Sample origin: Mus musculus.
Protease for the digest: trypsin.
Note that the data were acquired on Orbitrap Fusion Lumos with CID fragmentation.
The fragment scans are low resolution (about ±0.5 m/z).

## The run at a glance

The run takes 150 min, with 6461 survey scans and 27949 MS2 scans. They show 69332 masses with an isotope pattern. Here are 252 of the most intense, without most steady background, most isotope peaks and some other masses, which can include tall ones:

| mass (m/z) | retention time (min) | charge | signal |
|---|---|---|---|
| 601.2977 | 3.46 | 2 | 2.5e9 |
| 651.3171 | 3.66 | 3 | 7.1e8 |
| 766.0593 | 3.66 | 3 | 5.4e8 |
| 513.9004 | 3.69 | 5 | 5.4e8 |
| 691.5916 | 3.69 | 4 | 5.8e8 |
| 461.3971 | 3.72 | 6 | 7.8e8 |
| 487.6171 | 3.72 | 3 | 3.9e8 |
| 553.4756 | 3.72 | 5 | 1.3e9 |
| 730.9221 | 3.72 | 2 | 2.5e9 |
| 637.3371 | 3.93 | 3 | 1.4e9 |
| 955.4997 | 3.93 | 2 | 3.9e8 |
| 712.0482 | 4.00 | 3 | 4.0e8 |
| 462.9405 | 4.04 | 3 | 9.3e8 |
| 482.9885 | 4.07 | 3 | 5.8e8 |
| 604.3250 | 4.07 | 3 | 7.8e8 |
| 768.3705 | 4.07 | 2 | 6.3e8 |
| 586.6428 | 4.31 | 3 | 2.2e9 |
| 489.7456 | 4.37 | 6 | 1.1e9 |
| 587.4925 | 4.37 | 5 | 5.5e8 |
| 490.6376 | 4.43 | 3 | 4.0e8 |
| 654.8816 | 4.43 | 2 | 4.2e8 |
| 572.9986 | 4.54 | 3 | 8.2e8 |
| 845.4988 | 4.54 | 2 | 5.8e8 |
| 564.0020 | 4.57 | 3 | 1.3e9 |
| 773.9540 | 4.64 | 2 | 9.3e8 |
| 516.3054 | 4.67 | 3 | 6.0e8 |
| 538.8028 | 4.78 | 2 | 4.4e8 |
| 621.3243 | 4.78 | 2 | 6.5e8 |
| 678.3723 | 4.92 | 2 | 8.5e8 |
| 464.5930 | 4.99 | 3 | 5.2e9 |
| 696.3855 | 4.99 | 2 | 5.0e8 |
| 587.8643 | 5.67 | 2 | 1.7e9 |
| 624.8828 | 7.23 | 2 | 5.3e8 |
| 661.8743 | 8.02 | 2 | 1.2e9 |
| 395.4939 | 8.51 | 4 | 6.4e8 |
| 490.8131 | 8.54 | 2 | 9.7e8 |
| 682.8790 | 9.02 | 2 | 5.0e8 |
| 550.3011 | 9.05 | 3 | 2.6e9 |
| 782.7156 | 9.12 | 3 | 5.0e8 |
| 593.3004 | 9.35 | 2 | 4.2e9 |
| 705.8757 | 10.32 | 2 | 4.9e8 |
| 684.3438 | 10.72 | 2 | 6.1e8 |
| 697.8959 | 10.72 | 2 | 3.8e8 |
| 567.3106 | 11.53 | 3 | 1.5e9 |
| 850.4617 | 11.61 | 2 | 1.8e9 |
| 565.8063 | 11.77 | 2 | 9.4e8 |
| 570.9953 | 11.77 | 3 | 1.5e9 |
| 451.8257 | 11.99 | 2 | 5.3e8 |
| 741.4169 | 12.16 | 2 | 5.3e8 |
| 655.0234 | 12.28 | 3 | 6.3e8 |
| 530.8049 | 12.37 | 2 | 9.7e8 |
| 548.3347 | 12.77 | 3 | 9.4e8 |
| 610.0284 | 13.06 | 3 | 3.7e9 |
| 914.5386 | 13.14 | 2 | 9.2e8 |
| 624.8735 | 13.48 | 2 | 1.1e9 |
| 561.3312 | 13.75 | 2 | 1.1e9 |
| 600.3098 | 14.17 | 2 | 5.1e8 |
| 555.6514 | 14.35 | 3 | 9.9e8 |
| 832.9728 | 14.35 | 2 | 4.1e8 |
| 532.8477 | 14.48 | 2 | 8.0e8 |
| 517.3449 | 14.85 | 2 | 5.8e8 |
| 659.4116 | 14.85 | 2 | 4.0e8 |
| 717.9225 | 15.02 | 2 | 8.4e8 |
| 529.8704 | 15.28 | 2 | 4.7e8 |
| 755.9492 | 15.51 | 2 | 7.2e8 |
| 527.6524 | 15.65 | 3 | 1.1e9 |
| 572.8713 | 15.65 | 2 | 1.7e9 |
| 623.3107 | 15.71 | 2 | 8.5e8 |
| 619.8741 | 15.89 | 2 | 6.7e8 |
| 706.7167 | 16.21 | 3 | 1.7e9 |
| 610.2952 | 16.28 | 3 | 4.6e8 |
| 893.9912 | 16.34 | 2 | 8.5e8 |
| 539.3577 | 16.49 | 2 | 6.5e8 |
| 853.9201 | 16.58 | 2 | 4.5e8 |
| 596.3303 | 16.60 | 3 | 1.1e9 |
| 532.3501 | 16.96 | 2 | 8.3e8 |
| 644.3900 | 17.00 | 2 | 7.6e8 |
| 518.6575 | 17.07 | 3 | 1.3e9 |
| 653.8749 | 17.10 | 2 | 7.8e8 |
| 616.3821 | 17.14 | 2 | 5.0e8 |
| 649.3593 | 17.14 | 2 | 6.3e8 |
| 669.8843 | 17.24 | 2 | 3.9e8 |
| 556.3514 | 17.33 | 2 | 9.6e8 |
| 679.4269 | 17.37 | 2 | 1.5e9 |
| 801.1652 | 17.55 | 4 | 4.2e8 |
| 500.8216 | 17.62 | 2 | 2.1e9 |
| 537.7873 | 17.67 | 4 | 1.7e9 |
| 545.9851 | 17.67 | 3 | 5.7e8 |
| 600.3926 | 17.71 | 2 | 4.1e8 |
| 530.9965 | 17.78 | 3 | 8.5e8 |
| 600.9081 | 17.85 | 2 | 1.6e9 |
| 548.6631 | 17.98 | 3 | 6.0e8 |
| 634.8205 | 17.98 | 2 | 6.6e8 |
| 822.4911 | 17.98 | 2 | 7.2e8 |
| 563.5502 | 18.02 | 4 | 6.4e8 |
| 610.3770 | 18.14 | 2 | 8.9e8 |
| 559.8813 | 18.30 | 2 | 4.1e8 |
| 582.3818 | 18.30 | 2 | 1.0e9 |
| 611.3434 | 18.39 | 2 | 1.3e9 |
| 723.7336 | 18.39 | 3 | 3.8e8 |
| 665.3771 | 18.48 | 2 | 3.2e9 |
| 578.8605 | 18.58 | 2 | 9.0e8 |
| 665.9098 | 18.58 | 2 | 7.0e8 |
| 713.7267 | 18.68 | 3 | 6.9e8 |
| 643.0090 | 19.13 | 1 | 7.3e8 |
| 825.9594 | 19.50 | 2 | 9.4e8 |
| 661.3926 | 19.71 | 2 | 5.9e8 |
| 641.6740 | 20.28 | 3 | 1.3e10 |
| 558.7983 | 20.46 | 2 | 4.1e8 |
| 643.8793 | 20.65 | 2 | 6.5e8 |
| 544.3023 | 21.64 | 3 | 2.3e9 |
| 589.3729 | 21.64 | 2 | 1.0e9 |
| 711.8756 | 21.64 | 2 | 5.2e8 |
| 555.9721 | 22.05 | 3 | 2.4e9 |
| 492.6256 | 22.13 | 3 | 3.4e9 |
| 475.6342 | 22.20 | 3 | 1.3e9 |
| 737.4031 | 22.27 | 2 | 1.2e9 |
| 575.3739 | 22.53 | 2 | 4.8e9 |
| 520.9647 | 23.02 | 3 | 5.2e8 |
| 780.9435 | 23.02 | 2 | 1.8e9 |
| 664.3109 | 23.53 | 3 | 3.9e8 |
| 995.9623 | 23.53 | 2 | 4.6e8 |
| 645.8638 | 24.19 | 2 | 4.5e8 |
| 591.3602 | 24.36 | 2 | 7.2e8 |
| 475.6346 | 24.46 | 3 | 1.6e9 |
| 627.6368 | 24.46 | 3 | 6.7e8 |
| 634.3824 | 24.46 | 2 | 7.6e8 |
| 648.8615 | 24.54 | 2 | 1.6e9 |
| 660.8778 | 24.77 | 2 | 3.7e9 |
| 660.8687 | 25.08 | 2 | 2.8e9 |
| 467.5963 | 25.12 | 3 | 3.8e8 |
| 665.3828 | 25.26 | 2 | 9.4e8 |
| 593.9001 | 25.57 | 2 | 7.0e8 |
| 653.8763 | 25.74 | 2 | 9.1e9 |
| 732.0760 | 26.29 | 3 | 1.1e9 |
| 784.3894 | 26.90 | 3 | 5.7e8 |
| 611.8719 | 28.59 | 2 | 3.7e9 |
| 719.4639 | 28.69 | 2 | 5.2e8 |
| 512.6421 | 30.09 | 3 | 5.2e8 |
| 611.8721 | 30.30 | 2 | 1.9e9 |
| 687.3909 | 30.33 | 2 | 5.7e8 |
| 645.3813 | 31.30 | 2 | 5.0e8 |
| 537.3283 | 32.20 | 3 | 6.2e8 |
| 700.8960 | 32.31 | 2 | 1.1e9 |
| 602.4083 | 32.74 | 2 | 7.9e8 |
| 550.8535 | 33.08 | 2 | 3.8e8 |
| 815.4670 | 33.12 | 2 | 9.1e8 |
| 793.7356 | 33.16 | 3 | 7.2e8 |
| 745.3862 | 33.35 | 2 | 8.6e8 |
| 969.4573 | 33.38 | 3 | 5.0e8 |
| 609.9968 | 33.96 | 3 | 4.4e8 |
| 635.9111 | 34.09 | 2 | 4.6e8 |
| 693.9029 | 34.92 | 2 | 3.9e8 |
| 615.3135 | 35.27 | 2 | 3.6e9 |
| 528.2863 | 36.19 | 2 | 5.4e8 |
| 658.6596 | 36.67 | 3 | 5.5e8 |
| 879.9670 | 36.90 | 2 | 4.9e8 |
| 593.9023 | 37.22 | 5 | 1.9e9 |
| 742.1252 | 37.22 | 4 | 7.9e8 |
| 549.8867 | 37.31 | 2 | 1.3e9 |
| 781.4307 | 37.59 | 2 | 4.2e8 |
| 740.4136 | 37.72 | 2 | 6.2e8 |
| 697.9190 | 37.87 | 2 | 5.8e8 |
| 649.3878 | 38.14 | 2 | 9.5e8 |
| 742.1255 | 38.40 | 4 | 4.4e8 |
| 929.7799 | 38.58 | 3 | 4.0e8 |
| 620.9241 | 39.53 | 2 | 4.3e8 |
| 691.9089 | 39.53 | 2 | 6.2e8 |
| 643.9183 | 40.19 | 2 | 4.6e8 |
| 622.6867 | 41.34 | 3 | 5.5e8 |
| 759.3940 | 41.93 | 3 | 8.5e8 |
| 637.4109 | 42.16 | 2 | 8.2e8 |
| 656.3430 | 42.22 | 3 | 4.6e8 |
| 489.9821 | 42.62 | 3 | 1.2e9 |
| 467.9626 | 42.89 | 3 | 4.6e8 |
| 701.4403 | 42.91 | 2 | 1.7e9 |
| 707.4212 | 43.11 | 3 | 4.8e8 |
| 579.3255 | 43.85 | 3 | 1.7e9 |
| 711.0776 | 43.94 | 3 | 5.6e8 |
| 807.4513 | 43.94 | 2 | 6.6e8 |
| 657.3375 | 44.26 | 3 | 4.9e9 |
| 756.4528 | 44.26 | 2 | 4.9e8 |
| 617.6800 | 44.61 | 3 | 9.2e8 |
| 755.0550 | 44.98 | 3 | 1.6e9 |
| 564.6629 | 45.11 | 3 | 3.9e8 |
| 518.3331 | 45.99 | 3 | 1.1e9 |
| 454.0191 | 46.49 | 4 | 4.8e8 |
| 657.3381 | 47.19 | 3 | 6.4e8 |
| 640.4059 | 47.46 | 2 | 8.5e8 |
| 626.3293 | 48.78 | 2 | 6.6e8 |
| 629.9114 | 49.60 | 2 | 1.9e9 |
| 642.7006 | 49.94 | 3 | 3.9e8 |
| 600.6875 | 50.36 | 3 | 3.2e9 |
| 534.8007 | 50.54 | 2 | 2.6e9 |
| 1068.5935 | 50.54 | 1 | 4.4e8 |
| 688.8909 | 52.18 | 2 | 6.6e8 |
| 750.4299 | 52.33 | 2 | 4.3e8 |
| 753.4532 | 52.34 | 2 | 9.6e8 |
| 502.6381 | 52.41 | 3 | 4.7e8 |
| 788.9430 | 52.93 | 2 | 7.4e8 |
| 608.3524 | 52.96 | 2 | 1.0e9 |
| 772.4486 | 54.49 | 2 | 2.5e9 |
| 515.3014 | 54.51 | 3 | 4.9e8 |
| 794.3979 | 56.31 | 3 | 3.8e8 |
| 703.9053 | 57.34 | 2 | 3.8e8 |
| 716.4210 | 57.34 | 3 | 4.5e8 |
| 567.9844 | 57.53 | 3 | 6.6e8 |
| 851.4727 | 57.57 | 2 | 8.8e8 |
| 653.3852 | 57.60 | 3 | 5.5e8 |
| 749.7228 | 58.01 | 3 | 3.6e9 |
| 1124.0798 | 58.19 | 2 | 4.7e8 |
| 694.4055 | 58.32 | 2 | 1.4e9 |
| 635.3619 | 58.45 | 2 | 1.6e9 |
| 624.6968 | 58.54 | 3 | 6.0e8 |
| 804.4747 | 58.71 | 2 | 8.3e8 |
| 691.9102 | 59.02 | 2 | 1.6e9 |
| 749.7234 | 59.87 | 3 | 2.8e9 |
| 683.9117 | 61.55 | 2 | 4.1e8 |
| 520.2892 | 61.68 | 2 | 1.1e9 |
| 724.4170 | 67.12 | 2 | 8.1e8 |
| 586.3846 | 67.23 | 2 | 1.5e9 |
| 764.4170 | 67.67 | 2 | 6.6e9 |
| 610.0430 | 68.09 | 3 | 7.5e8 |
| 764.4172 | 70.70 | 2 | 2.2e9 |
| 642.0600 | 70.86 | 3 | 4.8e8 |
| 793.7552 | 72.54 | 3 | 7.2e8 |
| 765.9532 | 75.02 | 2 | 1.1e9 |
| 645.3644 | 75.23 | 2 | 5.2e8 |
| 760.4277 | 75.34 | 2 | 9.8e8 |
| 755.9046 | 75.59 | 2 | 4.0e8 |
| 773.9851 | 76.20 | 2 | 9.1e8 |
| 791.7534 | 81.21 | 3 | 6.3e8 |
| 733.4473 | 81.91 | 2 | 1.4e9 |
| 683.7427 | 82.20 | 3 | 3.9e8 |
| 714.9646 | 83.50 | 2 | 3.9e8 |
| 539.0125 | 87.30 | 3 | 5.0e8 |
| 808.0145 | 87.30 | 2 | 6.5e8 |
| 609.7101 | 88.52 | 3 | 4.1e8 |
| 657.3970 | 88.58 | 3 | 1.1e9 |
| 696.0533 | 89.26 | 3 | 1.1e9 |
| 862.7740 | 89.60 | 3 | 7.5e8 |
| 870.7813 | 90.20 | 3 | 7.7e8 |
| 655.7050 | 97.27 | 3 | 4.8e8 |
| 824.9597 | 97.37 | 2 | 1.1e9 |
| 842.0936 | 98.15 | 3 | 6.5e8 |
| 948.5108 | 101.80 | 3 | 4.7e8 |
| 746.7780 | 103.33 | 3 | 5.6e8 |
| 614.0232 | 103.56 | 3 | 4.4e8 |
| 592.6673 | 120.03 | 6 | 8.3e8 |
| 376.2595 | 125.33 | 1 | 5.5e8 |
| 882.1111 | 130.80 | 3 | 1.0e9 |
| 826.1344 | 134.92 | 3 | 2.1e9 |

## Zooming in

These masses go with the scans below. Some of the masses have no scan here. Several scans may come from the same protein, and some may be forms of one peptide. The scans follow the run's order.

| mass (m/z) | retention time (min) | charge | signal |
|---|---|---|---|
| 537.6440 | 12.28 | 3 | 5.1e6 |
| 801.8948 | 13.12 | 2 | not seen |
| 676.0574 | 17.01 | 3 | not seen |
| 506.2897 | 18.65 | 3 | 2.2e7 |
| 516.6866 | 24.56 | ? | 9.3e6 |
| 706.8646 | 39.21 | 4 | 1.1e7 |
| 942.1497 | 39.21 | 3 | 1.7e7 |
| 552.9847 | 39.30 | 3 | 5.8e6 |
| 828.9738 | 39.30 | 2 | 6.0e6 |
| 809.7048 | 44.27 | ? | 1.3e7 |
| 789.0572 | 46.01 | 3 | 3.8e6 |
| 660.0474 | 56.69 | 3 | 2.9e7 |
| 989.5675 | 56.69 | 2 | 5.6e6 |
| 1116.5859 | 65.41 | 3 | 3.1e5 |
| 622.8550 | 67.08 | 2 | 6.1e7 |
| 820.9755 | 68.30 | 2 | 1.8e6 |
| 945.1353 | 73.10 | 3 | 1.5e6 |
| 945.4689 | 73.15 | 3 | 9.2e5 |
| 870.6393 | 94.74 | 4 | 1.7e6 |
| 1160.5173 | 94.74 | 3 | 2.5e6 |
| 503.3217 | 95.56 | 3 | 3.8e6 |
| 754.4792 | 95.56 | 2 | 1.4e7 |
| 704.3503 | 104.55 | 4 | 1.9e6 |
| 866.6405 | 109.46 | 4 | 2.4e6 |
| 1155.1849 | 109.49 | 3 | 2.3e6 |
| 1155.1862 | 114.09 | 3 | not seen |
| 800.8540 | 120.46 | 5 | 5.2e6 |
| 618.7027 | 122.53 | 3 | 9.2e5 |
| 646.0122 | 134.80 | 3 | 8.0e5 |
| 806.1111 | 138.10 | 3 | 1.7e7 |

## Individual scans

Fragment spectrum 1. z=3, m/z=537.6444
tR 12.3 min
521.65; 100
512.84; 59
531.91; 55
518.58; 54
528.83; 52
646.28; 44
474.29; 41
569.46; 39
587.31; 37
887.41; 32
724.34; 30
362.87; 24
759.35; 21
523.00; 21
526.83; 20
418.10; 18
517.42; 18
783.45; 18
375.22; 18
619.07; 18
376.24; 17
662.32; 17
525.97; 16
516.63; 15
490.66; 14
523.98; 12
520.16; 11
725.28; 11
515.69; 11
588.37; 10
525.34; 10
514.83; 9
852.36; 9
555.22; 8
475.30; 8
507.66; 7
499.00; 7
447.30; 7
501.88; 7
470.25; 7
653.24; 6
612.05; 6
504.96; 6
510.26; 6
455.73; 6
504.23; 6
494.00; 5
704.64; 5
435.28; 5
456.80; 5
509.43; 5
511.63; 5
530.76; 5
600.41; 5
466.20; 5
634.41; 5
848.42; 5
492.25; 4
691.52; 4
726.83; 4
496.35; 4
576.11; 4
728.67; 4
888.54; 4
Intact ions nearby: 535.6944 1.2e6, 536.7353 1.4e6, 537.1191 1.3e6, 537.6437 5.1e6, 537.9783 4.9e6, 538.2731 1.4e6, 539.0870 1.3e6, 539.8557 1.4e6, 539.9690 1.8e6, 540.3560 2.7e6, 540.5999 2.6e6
Explained peaks: 375.22 = y3 +SIR, 474.29 = y4 +V, 587.31 = y5 +L, 724.34 = y6 +H, 362.87 = y6^2+, 852.36 = y7 +Q, 646.28 = b6, 759.35 = b7 +L, 887.41 = b8 +Q, 512.84 = b9^2+ +H, 569.46 = b10^2+ +L, 662.32 = b12^2+ +VS, 619.07 = b11^2+ or y12^2+, 531.91 = parent-18^3+, 475.30 = y4 M+1, 588.37 = y5 M+1, 725.28 = y6 M+1, 888.54 = b8 M+1
Best match: (tmt)-GSSAGGLQHLVSIR - 0.99
Source protein: Receptor-type tyrosine-protein phosphatase F (Ptprf, A2A8L5)

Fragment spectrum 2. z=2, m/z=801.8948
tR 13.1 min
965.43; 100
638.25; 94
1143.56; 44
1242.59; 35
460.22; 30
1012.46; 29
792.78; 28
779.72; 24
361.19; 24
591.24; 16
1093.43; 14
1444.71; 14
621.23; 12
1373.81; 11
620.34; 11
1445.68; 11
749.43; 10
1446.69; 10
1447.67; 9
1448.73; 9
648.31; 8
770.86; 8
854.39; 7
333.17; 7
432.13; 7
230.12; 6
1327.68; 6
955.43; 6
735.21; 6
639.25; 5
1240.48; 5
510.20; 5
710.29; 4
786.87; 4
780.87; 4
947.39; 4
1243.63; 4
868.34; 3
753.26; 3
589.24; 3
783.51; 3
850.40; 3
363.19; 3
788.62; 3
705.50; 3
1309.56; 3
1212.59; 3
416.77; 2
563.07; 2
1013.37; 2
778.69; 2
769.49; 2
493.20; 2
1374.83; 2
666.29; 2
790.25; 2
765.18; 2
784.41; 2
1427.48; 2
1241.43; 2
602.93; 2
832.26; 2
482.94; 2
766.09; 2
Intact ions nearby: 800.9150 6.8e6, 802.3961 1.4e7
Explained peaks: 363.19 = y3 +STR, 510.20 = y4 +F, 638.25 = y5 +Q, 753.26 = y6 +D, 854.39 = y7 +T, 955.43 = y8 +T, 1012.46 = y9 +G, 1143.56 = y10 +M, 1242.59 = y11 +V, 361.19 = b1 +(tmt)-M, 460.22 = b2 +V, 591.24 = b3 +M, 648.31 = b4 +G, 749.43 = b5 +T, 850.40 = b6 +T, 965.43 = b7 +D, 1093.43 = b8 +Q, 1240.48 = b9 +F, 1327.68 = b10 +S, 493.20 = y4-17, 621.23 = y5-17, 947.39 = b7-18, 1309.56 = b10-18, 333.17 = a1, 1212.59 = a9, 620.34 = a4 or y5-18, 792.78 = parent-18^2+, 639.25 = y5 M+1, 1013.37 = y9 M+1, 1241.43 = b9 M+1, 1243.63 = y11 M+1
Best match: (tmt)-MVMGTTDQFSTR - 0.99
Source protein: Endoplasmic reticulum aminopeptidase 1 (Erap1, Q9EQH2)

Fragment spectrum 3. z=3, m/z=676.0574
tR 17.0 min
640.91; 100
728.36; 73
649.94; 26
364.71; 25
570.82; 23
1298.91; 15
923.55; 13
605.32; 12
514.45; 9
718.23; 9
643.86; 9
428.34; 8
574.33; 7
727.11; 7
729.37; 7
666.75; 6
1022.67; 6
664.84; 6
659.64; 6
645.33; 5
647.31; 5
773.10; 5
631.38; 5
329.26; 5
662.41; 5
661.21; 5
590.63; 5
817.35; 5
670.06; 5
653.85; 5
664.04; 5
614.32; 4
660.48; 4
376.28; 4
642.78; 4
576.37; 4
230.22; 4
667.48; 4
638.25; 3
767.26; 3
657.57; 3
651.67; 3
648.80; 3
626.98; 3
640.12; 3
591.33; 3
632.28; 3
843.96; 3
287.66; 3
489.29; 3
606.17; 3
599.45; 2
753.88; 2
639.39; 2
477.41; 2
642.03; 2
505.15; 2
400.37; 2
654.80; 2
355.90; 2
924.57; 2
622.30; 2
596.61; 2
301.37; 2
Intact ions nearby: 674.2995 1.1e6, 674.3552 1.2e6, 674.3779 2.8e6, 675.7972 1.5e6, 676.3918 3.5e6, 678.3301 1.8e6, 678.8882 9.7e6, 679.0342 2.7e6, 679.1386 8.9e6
Explained peaks: none made
Best match: none found

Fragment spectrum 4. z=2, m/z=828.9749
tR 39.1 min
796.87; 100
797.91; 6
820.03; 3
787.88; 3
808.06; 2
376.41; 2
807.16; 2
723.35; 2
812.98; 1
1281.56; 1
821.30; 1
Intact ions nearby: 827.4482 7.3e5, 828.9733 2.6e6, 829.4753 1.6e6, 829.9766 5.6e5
Explained peaks: 723.35 = y4, 821.30 = b7, 1281.56 = b11, 820.03 = parent-18^2+
Best match: (tmt)-GTGGTAM(ox)LSFLK(tmt) - 0.90
Source protein: Indoleamine 2,3-dioxygenase 2 (Ido2, Q8R0V5)

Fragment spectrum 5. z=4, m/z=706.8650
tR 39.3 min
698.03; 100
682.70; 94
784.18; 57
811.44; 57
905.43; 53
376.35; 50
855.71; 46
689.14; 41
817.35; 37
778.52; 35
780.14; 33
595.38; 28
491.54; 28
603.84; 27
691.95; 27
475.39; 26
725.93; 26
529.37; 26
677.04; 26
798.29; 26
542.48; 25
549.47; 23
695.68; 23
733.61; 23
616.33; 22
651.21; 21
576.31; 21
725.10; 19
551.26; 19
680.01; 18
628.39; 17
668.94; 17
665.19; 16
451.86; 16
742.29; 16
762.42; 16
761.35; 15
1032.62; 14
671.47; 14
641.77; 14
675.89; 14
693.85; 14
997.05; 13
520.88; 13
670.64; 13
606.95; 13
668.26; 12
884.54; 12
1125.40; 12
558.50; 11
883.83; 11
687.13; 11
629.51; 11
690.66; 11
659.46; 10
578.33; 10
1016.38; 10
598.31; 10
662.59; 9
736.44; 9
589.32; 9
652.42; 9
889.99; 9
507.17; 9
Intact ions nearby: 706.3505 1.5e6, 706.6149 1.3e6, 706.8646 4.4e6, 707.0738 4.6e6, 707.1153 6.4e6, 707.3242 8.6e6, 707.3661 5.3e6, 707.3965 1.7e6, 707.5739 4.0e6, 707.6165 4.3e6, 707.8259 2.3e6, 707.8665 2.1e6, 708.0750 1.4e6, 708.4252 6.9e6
Explained peaks: 376.35 = y1 +K(tmt), 475.39 = y2 +V, 576.31 = y3 +T, 761.35 = y5 +GQ, 680.01 = y11^2+, 551.26 = b8^2+, 855.71 = b13^2+, 883.83 = b14^2+ +G, 997.05 = b16^2+ +PE, 1032.62 = b17^2+ +A, 558.50 = y9^2+ or y3-18
Best match: (tmt)-HFQGTSITFSMQDGPEAGQTVK(tmt) - 0.99
Source protein: Bis(5'-adenosyl)-triphosphatase (Fhit, O89106)

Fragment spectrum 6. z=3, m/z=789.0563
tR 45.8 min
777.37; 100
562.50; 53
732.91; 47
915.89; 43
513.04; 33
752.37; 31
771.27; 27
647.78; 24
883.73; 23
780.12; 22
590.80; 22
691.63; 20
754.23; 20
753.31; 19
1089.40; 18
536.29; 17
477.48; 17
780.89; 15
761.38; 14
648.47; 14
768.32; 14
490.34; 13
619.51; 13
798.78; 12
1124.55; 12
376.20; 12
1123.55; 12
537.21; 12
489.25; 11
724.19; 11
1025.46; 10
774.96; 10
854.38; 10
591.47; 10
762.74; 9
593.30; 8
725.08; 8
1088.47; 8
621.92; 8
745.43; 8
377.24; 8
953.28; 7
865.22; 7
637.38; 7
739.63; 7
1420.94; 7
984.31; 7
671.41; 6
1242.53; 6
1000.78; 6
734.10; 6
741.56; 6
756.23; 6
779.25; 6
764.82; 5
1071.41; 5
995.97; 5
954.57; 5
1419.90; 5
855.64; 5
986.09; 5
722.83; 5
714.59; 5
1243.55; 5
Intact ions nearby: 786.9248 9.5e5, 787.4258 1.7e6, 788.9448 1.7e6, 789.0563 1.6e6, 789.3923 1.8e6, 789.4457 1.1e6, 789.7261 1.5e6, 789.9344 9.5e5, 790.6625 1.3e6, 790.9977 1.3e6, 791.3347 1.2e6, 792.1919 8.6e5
Explained peaks: 376.20 = y1 +K(tmt), 536.29 = y2 +C(cam), 637.38 = y3 +T, 752.37 = y4 +D, 883.73 = y5 +M, 1071.41 = y7 +ST, 593.30 = y9^2+ +GG, 1242.53 = y10 +G, 621.92 = y10^2+, 671.41 = y11^2+ +V, 854.38 = b6, 513.04 = b8^2+ +VA, 1123.55 = b9 +V, 562.50 = b9^2+, 590.80 = b10^2+ +G, 647.78 = b12^2+ +GG, 915.89 = b17^2+, 732.91 = b14-18^2+, 798.78 = b15-18^2+, 477.48 = a3 or b7^2+, 619.51 = b11^2+ or y3-18, 691.63 = b13^2+ or b5, 753.31 = y4 M+1, 1243.55 = y10 M+1
Best match: (tmt)-GAFDAYVAVGGGSTMDTC(cam)K(tmt) - 0.99
Source protein: Hydroxyacid-oxoacid transhydrogenase, mitochondrial (Adhfe1, Q8R0N6)

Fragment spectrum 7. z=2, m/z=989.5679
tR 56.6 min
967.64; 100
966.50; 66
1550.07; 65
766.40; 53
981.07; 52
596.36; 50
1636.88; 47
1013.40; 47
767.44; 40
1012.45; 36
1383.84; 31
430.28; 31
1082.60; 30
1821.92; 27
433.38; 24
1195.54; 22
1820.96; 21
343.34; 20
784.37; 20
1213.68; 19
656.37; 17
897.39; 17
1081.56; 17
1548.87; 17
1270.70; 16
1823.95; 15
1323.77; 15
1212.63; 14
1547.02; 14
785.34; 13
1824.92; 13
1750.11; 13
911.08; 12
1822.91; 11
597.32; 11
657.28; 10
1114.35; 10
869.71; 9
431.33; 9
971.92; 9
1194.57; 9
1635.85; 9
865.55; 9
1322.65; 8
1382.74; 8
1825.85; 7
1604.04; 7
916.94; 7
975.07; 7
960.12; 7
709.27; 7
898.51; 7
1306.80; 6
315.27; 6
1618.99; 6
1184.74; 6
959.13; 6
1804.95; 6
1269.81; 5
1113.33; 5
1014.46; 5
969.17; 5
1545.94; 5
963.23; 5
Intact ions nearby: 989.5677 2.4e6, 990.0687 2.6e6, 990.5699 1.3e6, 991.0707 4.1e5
Explained peaks: 433.38 = y2 +GK(tmt), 596.36 = y3 +Y, 709.27 = y4 +I, 766.40 = y5 +G, 865.55 = y6 +V, 966.50 = y7 +T, 1081.56 = y8 +D, 1194.57 = y9 +I, 1322.65 = y10 +Q, 1548.87 = y12 +PE, 1635.85 = y13 +S, 343.34 = b1 +(tmt)-I, 430.28 = b2 +S, 656.37 = b4 +PE, 784.37 = b5 +Q, 897.39 = b6 +I, 1012.45 = b7 +D, 1212.63 = b9 +TV, 1269.81 = b10 +G, 1382.74 = b11 +I, 1545.94 = b12 +Y, 1195.54 = b9-17, 315.27 = a1, 1184.74 = a9, 431.33 = b2 M+1, 597.32 = y3 M+1, 785.34 = b5 M+1, 898.51 = b6 M+1
Best match: (tmt)-ISPEQIDTVGIYGK(tmt) - 0.99
Source protein: Galectin-8 (Lgals8, Q9JL15)

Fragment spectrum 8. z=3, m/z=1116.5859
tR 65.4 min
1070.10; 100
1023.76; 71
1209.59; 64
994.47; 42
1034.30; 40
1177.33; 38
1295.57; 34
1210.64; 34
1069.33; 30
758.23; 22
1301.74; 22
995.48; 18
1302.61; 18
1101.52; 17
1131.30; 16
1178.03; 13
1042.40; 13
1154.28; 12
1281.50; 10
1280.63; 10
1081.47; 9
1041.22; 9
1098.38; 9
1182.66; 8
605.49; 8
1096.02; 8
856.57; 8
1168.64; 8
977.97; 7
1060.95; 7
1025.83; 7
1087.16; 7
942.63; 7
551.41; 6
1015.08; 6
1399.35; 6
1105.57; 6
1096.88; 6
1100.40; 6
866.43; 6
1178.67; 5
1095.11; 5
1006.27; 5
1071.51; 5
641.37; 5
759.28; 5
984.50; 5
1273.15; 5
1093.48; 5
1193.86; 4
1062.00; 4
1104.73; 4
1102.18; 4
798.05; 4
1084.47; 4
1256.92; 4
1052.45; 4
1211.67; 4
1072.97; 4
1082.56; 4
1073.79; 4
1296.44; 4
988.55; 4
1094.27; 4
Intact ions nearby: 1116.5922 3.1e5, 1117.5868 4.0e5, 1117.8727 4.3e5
Explained peaks: 758.23 = y7, 984.50 = y9 +PE, 1041.22 = y10 +G, 1209.59 = y12 +PA, 605.49 = y12^2+, 1280.63 = y13 +A, 1023.76 = y21^2+, 1177.33 = y24^2+ +PPL, 1399.35 = y28^2+, 551.41 = b3 +(tmt)-HIA, 866.43 = b6 +PAF, 994.47 = b7 +Q, 1301.74 = b10 +PPL, 942.63 = b16^2+, 977.97 = b17^2+ +A, 1034.30 = b18^2+ +L, 1070.10 = b19^2+ +A, 1154.28 = b21^2+ +PA, 1182.66 = b22^2+ +G, 1295.57 = b24^2+ +PE, 759.28 = y7 M+1, 995.48 = b7 M+1, 1210.64 = y12 M+1, 1281.50 = y13 M+1, 1302.61 = b10 M+1
Best match: (tmt)-HIAPAFQPPLPPTDGN(deam)ALAPAGPEPPSQSSR - 0.75 / (tmt)-HIAPAFQPPLPPTDGNALAPAGPEPPSQSSR isolated at M+1 - 0.10 / (tmt)-HIAPAFQ(deam)PPLPPTDGNALAPAGPEPPSQSSR - 0.05
Either deamidation, or the instrument picked a heavier isotope.
Source protein: Rho GTPase-activating protein 17 (Arhgap17, Q3UIA2)

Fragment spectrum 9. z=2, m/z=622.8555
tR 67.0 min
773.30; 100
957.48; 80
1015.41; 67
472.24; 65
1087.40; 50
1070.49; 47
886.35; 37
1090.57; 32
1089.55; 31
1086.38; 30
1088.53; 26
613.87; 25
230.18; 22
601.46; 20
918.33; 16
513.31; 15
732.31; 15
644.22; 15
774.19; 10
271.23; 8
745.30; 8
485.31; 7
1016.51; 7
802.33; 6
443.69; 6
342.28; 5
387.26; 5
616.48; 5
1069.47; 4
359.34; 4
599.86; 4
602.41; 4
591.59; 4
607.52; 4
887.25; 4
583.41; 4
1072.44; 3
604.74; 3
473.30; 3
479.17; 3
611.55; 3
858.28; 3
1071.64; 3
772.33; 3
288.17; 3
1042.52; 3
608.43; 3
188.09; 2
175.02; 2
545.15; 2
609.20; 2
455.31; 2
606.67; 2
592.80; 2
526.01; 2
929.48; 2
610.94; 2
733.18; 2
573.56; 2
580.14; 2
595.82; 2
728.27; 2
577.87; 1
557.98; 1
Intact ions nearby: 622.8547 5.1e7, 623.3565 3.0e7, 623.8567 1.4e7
Explained peaks: 175.02 = y1 +R, 288.17 = y2 +L, 472.24 = y4 +IA, 601.46 = y5 +E, 732.31 = y6 +M, 918.33 = y7 +W, 513.31 = b2 +(tmt)-PW, 644.22 = b3 +M, 773.30 = b4 +E, 886.35 = b5 +I, 957.48 = b6 +A, 1070.49 = b7 +L, 455.31 = y4-17, 583.41 = y5-18, 485.31 = a2, 745.30 = a4, 1042.52 = a7, 613.87 = parent-18^2+, 473.30 = y4 M+1, 602.41 = y5 M+1, 733.18 = y6 M+1, 774.19 = b4 M+1, 887.25 = b5 M+1, 1071.64 = b7 M+1
Best match: (tmt)-PWMEIALR - 0.99
Source protein: Indoleamine 2,3-dioxygenase 2 (Ido2, Q8R0V5)

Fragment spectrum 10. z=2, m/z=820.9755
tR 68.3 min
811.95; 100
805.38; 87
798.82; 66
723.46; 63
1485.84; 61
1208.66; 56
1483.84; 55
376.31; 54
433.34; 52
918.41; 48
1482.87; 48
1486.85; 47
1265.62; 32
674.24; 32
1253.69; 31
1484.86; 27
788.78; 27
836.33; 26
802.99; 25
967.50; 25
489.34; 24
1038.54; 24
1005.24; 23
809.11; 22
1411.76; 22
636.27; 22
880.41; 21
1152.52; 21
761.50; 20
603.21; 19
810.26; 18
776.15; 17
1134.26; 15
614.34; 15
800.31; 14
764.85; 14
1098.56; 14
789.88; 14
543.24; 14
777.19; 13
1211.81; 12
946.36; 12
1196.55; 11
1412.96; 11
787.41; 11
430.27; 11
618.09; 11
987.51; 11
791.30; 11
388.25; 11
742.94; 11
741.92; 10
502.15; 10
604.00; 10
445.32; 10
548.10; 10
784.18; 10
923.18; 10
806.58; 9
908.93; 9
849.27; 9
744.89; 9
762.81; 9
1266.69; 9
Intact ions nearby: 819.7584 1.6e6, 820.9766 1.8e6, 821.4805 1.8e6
Against scan 4, the neutral mass is about 16.00 Da lighter. Recurring here: that scan's y4. Moved by the same mass: that scan's b7 to 805.38, b11 to 1265.62.
Explained peaks: 376.31 = y1 +K(tmt), 489.34 = y2 +L, 636.27 = y3 +F, 723.46 = y4 +S, 836.33 = y5 +L, 967.50 = y6 +M, 1038.54 = y7 +A, 1196.55 = y9 +GT, 1253.69 = y10 +G, 388.25 = b2 +(tmt)-GT, 445.32 = b3 +G, 502.15 = b4 +G, 603.21 = b5 +T, 674.24 = b6 +A, 805.38 = b7 +M, 918.41 = b8 +L, 1152.52 = b10 +SF, 1265.62 = b11 +L, 787.41 = b7-18, 987.51 = b9-18, 811.95 = parent-18^2+, 1266.69 = b11 M+1
Best match: (tmt)-GTGGTAMLSFLK(tmt) - 0.99
Source protein: Indoleamine 2,3-dioxygenase 2 (Ido2, Q8R0V5)

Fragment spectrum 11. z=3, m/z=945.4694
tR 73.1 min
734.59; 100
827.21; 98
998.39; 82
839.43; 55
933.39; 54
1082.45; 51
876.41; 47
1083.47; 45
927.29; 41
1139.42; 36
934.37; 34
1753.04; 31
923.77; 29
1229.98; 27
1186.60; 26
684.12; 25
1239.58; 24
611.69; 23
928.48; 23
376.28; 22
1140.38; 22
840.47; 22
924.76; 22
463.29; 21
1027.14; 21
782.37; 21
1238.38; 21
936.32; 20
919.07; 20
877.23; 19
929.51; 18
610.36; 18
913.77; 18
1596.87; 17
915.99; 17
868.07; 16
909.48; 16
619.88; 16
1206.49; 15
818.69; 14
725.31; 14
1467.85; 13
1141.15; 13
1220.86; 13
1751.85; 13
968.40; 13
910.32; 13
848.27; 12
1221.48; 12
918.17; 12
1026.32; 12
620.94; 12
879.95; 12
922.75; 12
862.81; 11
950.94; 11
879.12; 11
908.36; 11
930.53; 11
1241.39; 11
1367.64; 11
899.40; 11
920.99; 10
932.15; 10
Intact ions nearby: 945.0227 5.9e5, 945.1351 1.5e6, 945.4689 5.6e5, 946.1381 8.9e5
Explained peaks: 376.28 = y1 +K(tmt), 463.29 = y2 +S, 610.36 = y3 +F, 725.31 = y4 +D, 782.37 = y5 +G, 839.43 = y6 +G, 968.40 = y7 +E, 1082.45 = y8 +N, 619.88 = y10^2+ +GV, 684.12 = y11^2+ +Q, 848.27 = y14^2+ +TNL, 1186.60 = y19^2+, 1139.42 = b7, 1467.85 = b10 +TNL, 734.59 = b10^2+, 827.21 = b12^2+ +QG, 1751.85 = b13 +V, 876.41 = b13^2+, 933.39 = b14^2+ +N, 998.39 = b15^2+ +E, 1026.32 = b6 or b16^2+, 840.47 = y6 M+1, 1140.38 = b7 M+1
Best match: (tmt)-MTC(cam)QEFITNLQGVNEGGDFSK(tmt) isolated at M+1 - 0.90 / (tmt)-MTC(cam)QEFITNLQGVN(deam)EGGDFSK(tmt) - 0.10
Either deamidation, or the instrument picked a heavier isotope.
Source protein: PH and SEC7 domain-containing protein 3 (Psd3, Q2PFD7)

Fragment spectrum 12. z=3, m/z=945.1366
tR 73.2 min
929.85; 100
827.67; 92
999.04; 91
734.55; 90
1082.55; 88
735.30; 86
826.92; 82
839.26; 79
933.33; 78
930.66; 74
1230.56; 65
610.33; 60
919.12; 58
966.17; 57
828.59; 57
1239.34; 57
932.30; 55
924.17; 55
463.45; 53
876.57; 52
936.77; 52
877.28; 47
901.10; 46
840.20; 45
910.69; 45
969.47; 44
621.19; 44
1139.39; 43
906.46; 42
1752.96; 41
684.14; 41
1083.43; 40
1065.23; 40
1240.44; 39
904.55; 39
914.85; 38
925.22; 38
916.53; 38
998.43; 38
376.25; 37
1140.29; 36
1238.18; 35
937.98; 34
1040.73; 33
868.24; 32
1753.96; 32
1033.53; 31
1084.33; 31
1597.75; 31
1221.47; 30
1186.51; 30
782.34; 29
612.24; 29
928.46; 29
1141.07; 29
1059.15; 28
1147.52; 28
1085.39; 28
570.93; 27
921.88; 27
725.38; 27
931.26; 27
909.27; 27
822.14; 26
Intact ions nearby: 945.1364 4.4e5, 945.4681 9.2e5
Explained peaks: 376.25 = y1 +K(tmt), 463.45 = y2 +S, 610.33 = y3 +F, 725.38 = y4 +D, 782.34 = y5 +G, 839.26 = y6 +G, 1082.55 = y8 +NE, 684.14 = y11^2+ +QGV, 904.55 = y15^2+, 1139.39 = b7, 734.55 = b10^2+ +TNL, 826.92 = b12^2+ +QG, 876.57 = b13^2+ +V, 933.33 = b14^2+ +N, 1186.51 = y19^2+ or b19^2+, 840.20 = y6 M+1, 1083.43 = y8 M+1, 1140.29 = b7 M+1
Best match: (tmt)-MTC(cam)QEFITNLQGVNEGGDFSK(tmt) - 0.99
Source protein: PH and SEC7 domain-containing protein 3 (Psd3, Q2PFD7)

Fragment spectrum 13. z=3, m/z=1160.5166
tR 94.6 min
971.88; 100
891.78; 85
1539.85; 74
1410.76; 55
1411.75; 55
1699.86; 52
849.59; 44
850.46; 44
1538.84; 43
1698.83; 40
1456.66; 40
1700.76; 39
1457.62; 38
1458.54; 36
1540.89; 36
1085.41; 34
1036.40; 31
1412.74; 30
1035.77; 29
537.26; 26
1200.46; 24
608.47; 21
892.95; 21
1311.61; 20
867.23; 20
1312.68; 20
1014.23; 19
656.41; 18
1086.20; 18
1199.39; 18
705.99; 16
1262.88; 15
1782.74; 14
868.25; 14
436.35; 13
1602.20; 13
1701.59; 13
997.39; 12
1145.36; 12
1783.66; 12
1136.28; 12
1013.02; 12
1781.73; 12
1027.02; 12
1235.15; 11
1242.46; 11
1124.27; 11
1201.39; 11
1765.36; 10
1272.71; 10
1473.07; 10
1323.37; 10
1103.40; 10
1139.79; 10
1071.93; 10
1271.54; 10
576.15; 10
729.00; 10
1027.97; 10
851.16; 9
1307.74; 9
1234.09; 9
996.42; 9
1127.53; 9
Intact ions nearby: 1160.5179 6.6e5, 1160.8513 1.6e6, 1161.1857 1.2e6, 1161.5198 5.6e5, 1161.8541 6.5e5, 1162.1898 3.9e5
Explained peaks: 436.35 = y3 +C(cam)TR, 537.26 = y4 +T, 608.47 = y5 +A, 867.23 = y7 +C(cam)V, 1014.23 = y8 +M(ox), 1085.41 = y9 +A, 1199.39 = y10 +N, 1456.66 = y13 +GEA, 729.00 = y13^2+, 1781.73 = y16 +PDI, 891.78 = y16^2+, 971.88 = y17^2+ +C(cam), 1035.77 = y18^2+ +Q, 1242.46 = y22^2+, 849.59 = b5, 1311.61 = b9, 1410.76 = b10 +V, 1538.84 = b11 +Q, 1698.83 = b12 +C(cam), 997.39 = y8-17, 996.42 = b6 or y8-18, 1312.68 = b9 M+1, 1411.75 = b10 M+1, 1457.62 = y13 M+1, 1699.86 = b12 M+1, 1782.74 = y16 M+1
Best match: (tmt)-QFASWFDEAVQC(cam)PDIGEANAM(ox)C(cam)VATC(cam)TR - 0.99
Source protein: Pyridoxine-5'-phosphate oxidase (Pnpo, Q91XF0)

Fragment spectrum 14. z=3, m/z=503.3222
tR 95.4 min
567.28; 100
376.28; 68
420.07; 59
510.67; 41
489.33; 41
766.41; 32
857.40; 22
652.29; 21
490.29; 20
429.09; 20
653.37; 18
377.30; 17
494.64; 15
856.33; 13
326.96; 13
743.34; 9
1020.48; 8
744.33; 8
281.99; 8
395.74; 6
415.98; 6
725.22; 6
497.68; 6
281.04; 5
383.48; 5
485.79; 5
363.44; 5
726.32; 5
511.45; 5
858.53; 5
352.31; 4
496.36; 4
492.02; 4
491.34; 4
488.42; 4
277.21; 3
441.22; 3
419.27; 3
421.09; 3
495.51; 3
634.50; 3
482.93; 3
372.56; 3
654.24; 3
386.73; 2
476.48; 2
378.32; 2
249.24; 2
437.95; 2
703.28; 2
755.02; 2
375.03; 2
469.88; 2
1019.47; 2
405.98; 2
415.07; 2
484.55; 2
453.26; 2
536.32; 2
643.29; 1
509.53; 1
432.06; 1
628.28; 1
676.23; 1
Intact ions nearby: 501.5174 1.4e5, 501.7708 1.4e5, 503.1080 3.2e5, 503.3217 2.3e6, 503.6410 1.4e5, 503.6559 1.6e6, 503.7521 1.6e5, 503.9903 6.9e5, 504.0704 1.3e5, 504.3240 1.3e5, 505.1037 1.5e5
Explained peaks: 376.28 = y1 +K(tmt), 489.33 = y2 +L, 652.29 = y3 +Y, 326.96 = y3^2+, 743.34 = b5, 856.33 = b6 +L, 429.09 = b6^2+, 1019.47 = b7 +Y, 510.67 = b7^2+, 567.28 = b8^2+ +L, 420.07 = b6-18^2+, 377.30 = y1 M+1
Best match: (tmt)-ALDLTLYLK(tmt) - 0.99
Source protein: Endoplasmic reticulum aminopeptidase 1 (Erap1, Q9EQH2)

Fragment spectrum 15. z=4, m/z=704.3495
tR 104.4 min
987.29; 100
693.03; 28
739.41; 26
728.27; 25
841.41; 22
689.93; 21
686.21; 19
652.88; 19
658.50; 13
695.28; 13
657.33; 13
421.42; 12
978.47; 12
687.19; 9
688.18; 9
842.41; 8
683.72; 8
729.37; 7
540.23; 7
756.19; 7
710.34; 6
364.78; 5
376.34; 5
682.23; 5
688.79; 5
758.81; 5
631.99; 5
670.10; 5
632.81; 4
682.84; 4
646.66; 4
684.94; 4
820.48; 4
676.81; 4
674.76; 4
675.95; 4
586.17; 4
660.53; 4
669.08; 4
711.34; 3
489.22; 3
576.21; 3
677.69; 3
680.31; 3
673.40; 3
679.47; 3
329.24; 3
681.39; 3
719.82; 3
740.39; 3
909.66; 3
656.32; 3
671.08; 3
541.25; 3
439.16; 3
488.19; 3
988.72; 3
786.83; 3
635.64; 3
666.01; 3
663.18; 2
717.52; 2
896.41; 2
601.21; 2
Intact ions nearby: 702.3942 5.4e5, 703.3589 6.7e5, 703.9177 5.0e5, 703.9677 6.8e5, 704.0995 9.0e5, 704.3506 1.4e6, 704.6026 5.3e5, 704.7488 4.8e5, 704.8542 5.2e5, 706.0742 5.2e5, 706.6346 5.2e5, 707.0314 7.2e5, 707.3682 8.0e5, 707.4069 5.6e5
Explained peaks: 439.16 = y3 +TYR, 540.23 = y4 +T, 896.41 = y7 +WGL, 987.29 = y17^2+, 657.33 = b4, 728.27 = b5 +A, 841.41 = b6 +I, 421.42 = b6^2+, 541.25 = y4 M+1, 729.37 = b5 M+1, 842.41 = b6 M+1
Best match: (tmt)-QDLAAIPDFQSGAMENWGLTTYR isolated at M+1 - 0.95
Source protein: Endoplasmic reticulum aminopeptidase 1 (Erap1, Q9EQH2)

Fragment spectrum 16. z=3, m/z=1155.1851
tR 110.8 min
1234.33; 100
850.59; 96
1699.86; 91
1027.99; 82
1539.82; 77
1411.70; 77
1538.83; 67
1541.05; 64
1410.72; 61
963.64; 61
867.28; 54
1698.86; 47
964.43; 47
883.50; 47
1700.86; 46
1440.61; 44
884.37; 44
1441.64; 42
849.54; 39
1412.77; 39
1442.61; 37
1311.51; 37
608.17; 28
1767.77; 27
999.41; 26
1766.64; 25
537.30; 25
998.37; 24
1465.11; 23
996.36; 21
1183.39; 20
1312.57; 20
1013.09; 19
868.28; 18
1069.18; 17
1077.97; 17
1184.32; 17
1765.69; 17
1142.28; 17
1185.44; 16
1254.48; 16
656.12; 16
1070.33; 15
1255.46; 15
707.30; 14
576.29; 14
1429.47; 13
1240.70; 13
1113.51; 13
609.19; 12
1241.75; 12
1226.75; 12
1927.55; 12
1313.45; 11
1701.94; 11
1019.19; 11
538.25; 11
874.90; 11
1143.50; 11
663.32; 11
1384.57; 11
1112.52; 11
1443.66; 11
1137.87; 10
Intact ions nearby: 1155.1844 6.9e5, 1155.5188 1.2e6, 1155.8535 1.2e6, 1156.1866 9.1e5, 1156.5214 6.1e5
Against scan 13, the neutral mass is about 15.99 Da lighter. Shared peaks include that scan's b5, b9, b10, b11, b12, y4, y5 and y7. Moved by the same mass, divided by the ion's charge: scan 13's y8 to 998.37, y10 to 1183.39, y13 to 1440.61, y16 to 1765.69, y16^2+ to 883.50.
Explained peaks: 537.30 = y4, 608.17 = y5 +A, 707.30 = y6 +V, 867.28 = y7 +C(cam), 998.37 = y8 +M, 1183.39 = y10 +NA, 1254.48 = y11 +A, 1440.61 = y13 +GE, 1765.69 = y16 +PDI, 883.50 = y16^2+, 963.64 = y17^2+ +C(cam), 1112.52 = y20^2+ +AVQ, 576.29 = b3 +(tmt)-QFA, 663.32 = b4 +S, 849.54 = b5 +W, 996.36 = b6 +F, 1240.70 = b8 +DE, 1311.51 = b9 +A, 1410.72 = b10 +V, 1538.83 = b11 +Q, 1698.86 = b12 +C(cam), 538.25 = y4 M+1, 609.19 = y5 M+1, 868.28 = y7 M+1, 1184.32 = y10 M+1, 1241.75 = b8 M+1, 1255.46 = y11 M+1, 1312.57 = b9 M+1, 1441.64 = y13 M+1, 1539.82 = b11 M+1
Best match: (tmt)-QFASWFDEAVQC(cam)PDIGEANAMC(cam)VATC(cam)TR - 0.99
Source protein: Pyridoxine-5'-phosphate oxidase (Pnpo, Q91XF0)

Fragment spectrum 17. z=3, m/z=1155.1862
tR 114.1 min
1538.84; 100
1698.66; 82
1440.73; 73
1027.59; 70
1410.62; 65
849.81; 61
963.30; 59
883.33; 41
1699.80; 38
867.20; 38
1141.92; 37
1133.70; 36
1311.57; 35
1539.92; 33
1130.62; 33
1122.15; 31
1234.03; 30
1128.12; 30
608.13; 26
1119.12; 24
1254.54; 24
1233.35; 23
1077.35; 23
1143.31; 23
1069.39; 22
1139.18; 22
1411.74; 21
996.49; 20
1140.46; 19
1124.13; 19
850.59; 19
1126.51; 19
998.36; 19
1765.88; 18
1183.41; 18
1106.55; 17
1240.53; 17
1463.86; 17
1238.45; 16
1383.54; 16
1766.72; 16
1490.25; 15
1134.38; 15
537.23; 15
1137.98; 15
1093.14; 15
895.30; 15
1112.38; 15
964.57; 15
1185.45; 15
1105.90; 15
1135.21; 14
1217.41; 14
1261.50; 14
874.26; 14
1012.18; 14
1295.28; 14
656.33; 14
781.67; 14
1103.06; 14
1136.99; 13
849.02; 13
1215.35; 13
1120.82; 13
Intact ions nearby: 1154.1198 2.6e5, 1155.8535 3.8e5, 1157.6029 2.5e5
Same precursor as scan 16, but 3 min later. Shared peaks include scan 16's y8, y10, y11, y13, y16, y16^2+, y17^2+ and y20^2+.
Explained peaks: 537.23 = y4, 608.13 = y5 +A, 867.20 = y7 +C(cam)V, 998.36 = y8 +M, 1069.39 = y9 +A, 1183.41 = y10 +N, 1254.54 = y11 +A, 1383.54 = y12 +E, 1440.73 = y13 +G, 1765.88 = y16 +PDI, 883.33 = y16^2+, 963.30 = y17^2+ +C(cam), 1027.59 = y18^2+ +Q, 1077.35 = y19^2+ +V, 1112.38 = y20^2+ +A, 996.49 = b6, 1240.53 = b8 +DE, 1311.57 = b9 +A, 1410.62 = b10 +V, 1538.84 = b11 +Q, 1698.66 = b12 +C(cam), 1105.90 = b17^2+, 1234.03 = b20^2+ +ANA, 1411.74 = b10 M+1, 1539.92 = b11 M+1, 1699.80 = b12 M+1, 1766.72 = y16 M+1
Best match: (tmt)-QFASWFDEAVQC(cam)PDIGEANAMC(cam)VATC(cam)TR - 0.99
Source protein: Pyridoxine-5'-phosphate oxidase (Pnpo, Q91XF0)

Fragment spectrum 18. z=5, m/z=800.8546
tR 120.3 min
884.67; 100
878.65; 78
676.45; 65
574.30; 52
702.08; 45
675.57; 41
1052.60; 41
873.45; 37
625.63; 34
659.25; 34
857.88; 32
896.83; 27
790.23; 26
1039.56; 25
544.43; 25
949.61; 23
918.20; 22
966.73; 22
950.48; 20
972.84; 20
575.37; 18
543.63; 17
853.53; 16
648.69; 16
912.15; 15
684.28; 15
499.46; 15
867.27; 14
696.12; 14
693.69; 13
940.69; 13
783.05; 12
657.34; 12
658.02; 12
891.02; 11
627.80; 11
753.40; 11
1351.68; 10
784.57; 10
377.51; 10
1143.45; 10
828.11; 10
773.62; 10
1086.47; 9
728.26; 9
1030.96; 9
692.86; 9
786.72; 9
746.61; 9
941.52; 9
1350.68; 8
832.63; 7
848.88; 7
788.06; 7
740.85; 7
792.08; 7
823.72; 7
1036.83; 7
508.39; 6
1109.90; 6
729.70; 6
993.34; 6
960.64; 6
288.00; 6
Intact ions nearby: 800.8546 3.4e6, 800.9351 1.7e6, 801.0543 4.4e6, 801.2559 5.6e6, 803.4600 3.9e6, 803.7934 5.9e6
Explained peaks: 574.30 = y3 +PTK(tmt), 288.00 = y3^2+, 675.57 = y4 +T, 746.61 = y5 +A, 692.86 = y11^2+, 949.61 = y16^2+, 790.23 = y18^3+ +LK(tmt), 884.67 = y21^3+ +PQG, 918.20 = y22^3+ +T, 508.39 = b8^2+, 1086.47 = b9 +A, 1350.68 = b11 +YT, 873.45 = b15^2+, 940.69 = y16-18^2+, 657.34 = y4-18 or y10^2+, 575.37 = y3 M+1
Best match: (tmt)-LAGAWASEAYTPQGLK(tmt)PVSTEAPPIIFATPTK(tmt) - 0.90
Source protein: Cytochrome c oxidase subunit 7A2-like, mitochondrial (Cox7a2l, Q99KD6)

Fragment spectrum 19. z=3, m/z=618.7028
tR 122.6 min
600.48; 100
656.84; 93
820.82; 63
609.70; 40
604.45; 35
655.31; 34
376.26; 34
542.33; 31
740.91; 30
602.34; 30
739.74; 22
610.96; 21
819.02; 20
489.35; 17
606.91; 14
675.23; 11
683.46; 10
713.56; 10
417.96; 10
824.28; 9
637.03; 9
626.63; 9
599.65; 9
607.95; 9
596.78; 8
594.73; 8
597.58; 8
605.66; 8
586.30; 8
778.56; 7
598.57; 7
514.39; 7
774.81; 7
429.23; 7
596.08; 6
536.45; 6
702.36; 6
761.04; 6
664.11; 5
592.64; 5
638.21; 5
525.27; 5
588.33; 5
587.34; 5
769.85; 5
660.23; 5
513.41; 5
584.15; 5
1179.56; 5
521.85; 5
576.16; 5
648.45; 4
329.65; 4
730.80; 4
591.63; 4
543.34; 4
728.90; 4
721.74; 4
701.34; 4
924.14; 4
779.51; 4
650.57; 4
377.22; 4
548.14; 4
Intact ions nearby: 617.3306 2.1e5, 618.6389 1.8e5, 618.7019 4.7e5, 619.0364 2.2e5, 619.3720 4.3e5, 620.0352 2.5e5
Explained peaks: 376.26 = y1 +K(tmt), 489.35 = y2 +I, 600.48 = y8^2+, 656.84 = y9^2+ +L, 713.56 = y10^2+ +I, 429.23 = b4, 542.33 = b5 +I, 655.31 = b6 +L, 1179.56 = b11, 683.46 = b12^2+ +W, 739.74 = b13^2+ +I, 377.22 = y1 M+1, 543.34 = b5 M+1
Best match: TDVLILPEAVQWIK(tmt) - 0.99
Source protein: Endoplasmic reticulum aminopeptidase 1 (Erap1, Q9EQH2)

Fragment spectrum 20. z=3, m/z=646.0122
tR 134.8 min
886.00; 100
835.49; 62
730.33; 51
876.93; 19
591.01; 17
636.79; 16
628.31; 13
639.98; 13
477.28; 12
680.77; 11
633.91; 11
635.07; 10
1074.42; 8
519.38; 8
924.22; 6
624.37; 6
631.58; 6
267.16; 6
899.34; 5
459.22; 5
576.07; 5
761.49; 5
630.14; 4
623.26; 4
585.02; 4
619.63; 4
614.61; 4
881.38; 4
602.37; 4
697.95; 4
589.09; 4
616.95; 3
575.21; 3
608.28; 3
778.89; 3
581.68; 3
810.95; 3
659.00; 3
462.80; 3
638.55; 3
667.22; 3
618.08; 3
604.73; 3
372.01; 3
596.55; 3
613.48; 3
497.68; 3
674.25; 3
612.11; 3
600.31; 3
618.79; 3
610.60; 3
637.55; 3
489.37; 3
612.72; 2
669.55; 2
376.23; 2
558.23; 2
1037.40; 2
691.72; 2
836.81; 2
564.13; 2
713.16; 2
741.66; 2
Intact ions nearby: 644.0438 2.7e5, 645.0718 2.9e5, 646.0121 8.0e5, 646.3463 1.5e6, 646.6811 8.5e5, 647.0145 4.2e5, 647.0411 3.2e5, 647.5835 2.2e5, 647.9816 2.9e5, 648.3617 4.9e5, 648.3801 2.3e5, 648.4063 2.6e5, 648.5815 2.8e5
Explained peaks: 267.16 = y2 +TF, 477.28 = y4 +PL, 899.34 = y7 +WHV, 616.95 = y10^2+ +GYL, 761.49 = b5, 1037.40 = b7 +YL, 680.77 = b9^2+ +WH, 730.33 = b10^2+ +V, 778.89 = b11^2+ +P, 835.49 = b12^2+ +L, 886.00 = b13^2+ +T, 459.22 = y4-18, 558.23 = y5-18, 876.93 = b13-18^2+, 639.98 = parent-18^3+
Best match: (tmt)-FPETGYLWHVPLTF - 0.99
Source protein: Endoplasmic reticulum aminopeptidase 1 (Erap1, Q9EQH2)

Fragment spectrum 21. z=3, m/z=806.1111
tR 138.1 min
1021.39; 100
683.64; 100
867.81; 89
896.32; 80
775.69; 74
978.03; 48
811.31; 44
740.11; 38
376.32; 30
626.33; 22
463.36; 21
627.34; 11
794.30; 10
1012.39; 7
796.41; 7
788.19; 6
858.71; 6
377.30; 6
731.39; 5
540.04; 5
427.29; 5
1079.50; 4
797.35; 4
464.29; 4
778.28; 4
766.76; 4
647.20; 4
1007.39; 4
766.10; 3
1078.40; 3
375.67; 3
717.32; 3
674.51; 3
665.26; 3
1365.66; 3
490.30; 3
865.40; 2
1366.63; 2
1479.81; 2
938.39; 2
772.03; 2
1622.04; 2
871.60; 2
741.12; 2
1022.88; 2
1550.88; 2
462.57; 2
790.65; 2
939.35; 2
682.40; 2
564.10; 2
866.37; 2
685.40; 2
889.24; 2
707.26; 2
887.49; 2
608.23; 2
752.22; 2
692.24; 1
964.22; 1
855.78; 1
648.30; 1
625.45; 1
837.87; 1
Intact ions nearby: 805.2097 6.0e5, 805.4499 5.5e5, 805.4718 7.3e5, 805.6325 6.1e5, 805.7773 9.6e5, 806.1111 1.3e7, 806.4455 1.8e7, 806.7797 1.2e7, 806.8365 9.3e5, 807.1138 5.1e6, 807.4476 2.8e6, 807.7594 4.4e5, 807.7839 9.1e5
Explained peaks: 376.32 = y1 +K(tmt), 463.36 = y2 +S, 626.33 = y3 +Y, 796.41 = y5 +LG, 490.30 = b2 +(tmt)-FL, 865.40 = b5 +FDL, 1365.66 = b10, 740.11 = b11^2+ +L, 775.69 = b12^2+ +A, 811.31 = b13^2+ +A, 867.81 = b14^2+ +L, 896.32 = b15^2+ +G, 1021.39 = b17^2+ +YS, 674.51 = b10-18^2+, 858.71 = b14-18^2+, 683.64 = b10^2+ or y4, 464.29 = y2 M+1, 627.34 = y3 M+1, 797.35 = y5 M+1, 866.37 = b5 M+1, 1366.63 = b10 M+1
Best match: (tmt)-FLFDLNVDDGLAALGYSK(tmt) - 0.99
Source protein: Hydroxyacid-oxoacid transhydrogenase, mitochondrial (Adhfe1, Q8R0N6)

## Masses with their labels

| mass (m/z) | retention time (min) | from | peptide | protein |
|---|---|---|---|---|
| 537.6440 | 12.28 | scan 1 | (tmt)-GSSAGGLQHLVSIR | Ptprf |
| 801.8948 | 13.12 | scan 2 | (tmt)-MVMGTTDQFSTR | Erap1 |
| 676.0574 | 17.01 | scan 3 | not assigned | - |
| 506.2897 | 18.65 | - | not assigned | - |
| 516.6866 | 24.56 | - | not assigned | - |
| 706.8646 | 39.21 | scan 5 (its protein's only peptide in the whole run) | (tmt)-HFQGTSITFSMQDGPEAGQTVK(tmt) | Fhit (rests on one peptide) |
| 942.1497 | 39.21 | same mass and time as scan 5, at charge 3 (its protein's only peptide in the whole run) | (tmt)-HFQGTSITFSMQDGPEAGQTVK(tmt) | Fhit (rests on one peptide) |
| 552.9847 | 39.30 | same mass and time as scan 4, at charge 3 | (tmt)-GTGGTAM(ox)LSFLK(tmt) | Ido2 |
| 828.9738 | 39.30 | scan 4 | (tmt)-GTGGTAM(ox)LSFLK(tmt) | Ido2 |
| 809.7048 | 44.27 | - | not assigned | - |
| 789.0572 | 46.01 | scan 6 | (tmt)-GAFDAYVAVGGGSTMDTC(cam)K(tmt) | Adhfe1 |
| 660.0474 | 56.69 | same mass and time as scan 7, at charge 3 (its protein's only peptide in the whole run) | (tmt)-ISPEQIDTVGIYGK(tmt) | Lgals8 (rests on one peptide) |
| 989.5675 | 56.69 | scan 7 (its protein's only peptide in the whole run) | (tmt)-ISPEQIDTVGIYGK(tmt) | Lgals8 (rests on one peptide) |
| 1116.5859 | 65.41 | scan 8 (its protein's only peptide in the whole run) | (tmt)-HIAPAFQPPLPPTDGN(deam)ALAPAGPEPPSQSSR (uncertain) | Arhgap17 (rests on one peptide) |
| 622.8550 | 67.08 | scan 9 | (tmt)-PWMEIALR | Ido2 |
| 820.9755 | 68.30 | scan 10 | (tmt)-GTGGTAMLSFLK(tmt) | Ido2 |
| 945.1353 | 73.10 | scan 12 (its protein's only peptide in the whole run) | (tmt)-MTC(cam)QEFITNLQGVNEGGDFSK(tmt) | Psd3 (rests on one peptide) |
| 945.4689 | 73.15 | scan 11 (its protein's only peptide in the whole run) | (tmt)-MTC(cam)QEFITNLQGVNEGGDFSK(tmt) isolated at M+1 | Psd3 (rests on one peptide) |
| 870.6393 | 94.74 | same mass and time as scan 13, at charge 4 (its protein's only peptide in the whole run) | (tmt)-QFASWFDEAVQC(cam)PDIGEANAM(ox)C(cam)VATC(cam)TR | Pnpo (rests on one peptide) |
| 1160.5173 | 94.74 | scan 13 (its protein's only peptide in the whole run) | (tmt)-QFASWFDEAVQC(cam)PDIGEANAM(ox)C(cam)VATC(cam)TR | Pnpo (rests on one peptide) |
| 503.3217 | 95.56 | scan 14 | (tmt)-ALDLTLYLK(tmt) | Erap1 |
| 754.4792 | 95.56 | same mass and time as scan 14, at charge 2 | (tmt)-ALDLTLYLK(tmt) | Erap1 |
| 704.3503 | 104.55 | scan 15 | (tmt)-QDLAAIPDFQSGAMENWGLTTYR isolated at M+1 | Erap1 |
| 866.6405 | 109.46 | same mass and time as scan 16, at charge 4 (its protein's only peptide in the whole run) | (tmt)-QFASWFDEAVQC(cam)PDIGEANAMC(cam)VATC(cam)TR | Pnpo (rests on one peptide) |
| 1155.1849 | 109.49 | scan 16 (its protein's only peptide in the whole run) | (tmt)-QFASWFDEAVQC(cam)PDIGEANAMC(cam)VATC(cam)TR | Pnpo (rests on one peptide) |
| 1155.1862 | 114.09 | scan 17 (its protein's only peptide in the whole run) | (tmt)-QFASWFDEAVQC(cam)PDIGEANAMC(cam)VATC(cam)TR | Pnpo (rests on one peptide) |
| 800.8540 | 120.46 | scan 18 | (tmt)-LAGAWASEAYTPQGLK(tmt)PVSTEAPPIIFATPTK(tmt) | Cox7a2l |
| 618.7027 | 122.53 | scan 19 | TDVLILPEAVQWIK(tmt) | Erap1 |
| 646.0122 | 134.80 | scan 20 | (tmt)-FPETGYLWHVPLTF | Erap1 |
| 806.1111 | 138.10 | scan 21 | (tmt)-FLFDLNVDDGLAALGYSK(tmt) | Adhfe1 |

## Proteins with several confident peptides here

- Scans 2, 14, 15, 19 and 20: 5 peptides of Endoplasmic reticulum aminopeptidase 1 (Erap1, Q9EQH2). These scans cover residues 295-317, 545-558, 575-588, 646-654 and 863-874 of its 930 residues.
- Scans 4, 9 and 10: 2 peptides of Indoleamine 2,3-dioxygenase 2 (Ido2, Q8R0V5). These scans cover residues 42-49 and 379-390 of its 405 residues.
- Scans 6 and 21: 2 peptides of Hydroxyacid-oxoacid transhydrogenase, mitochondrial (Adhfe1, Q8R0N6). These scans cover residues 127-145 and 408-425 of its 465 residues.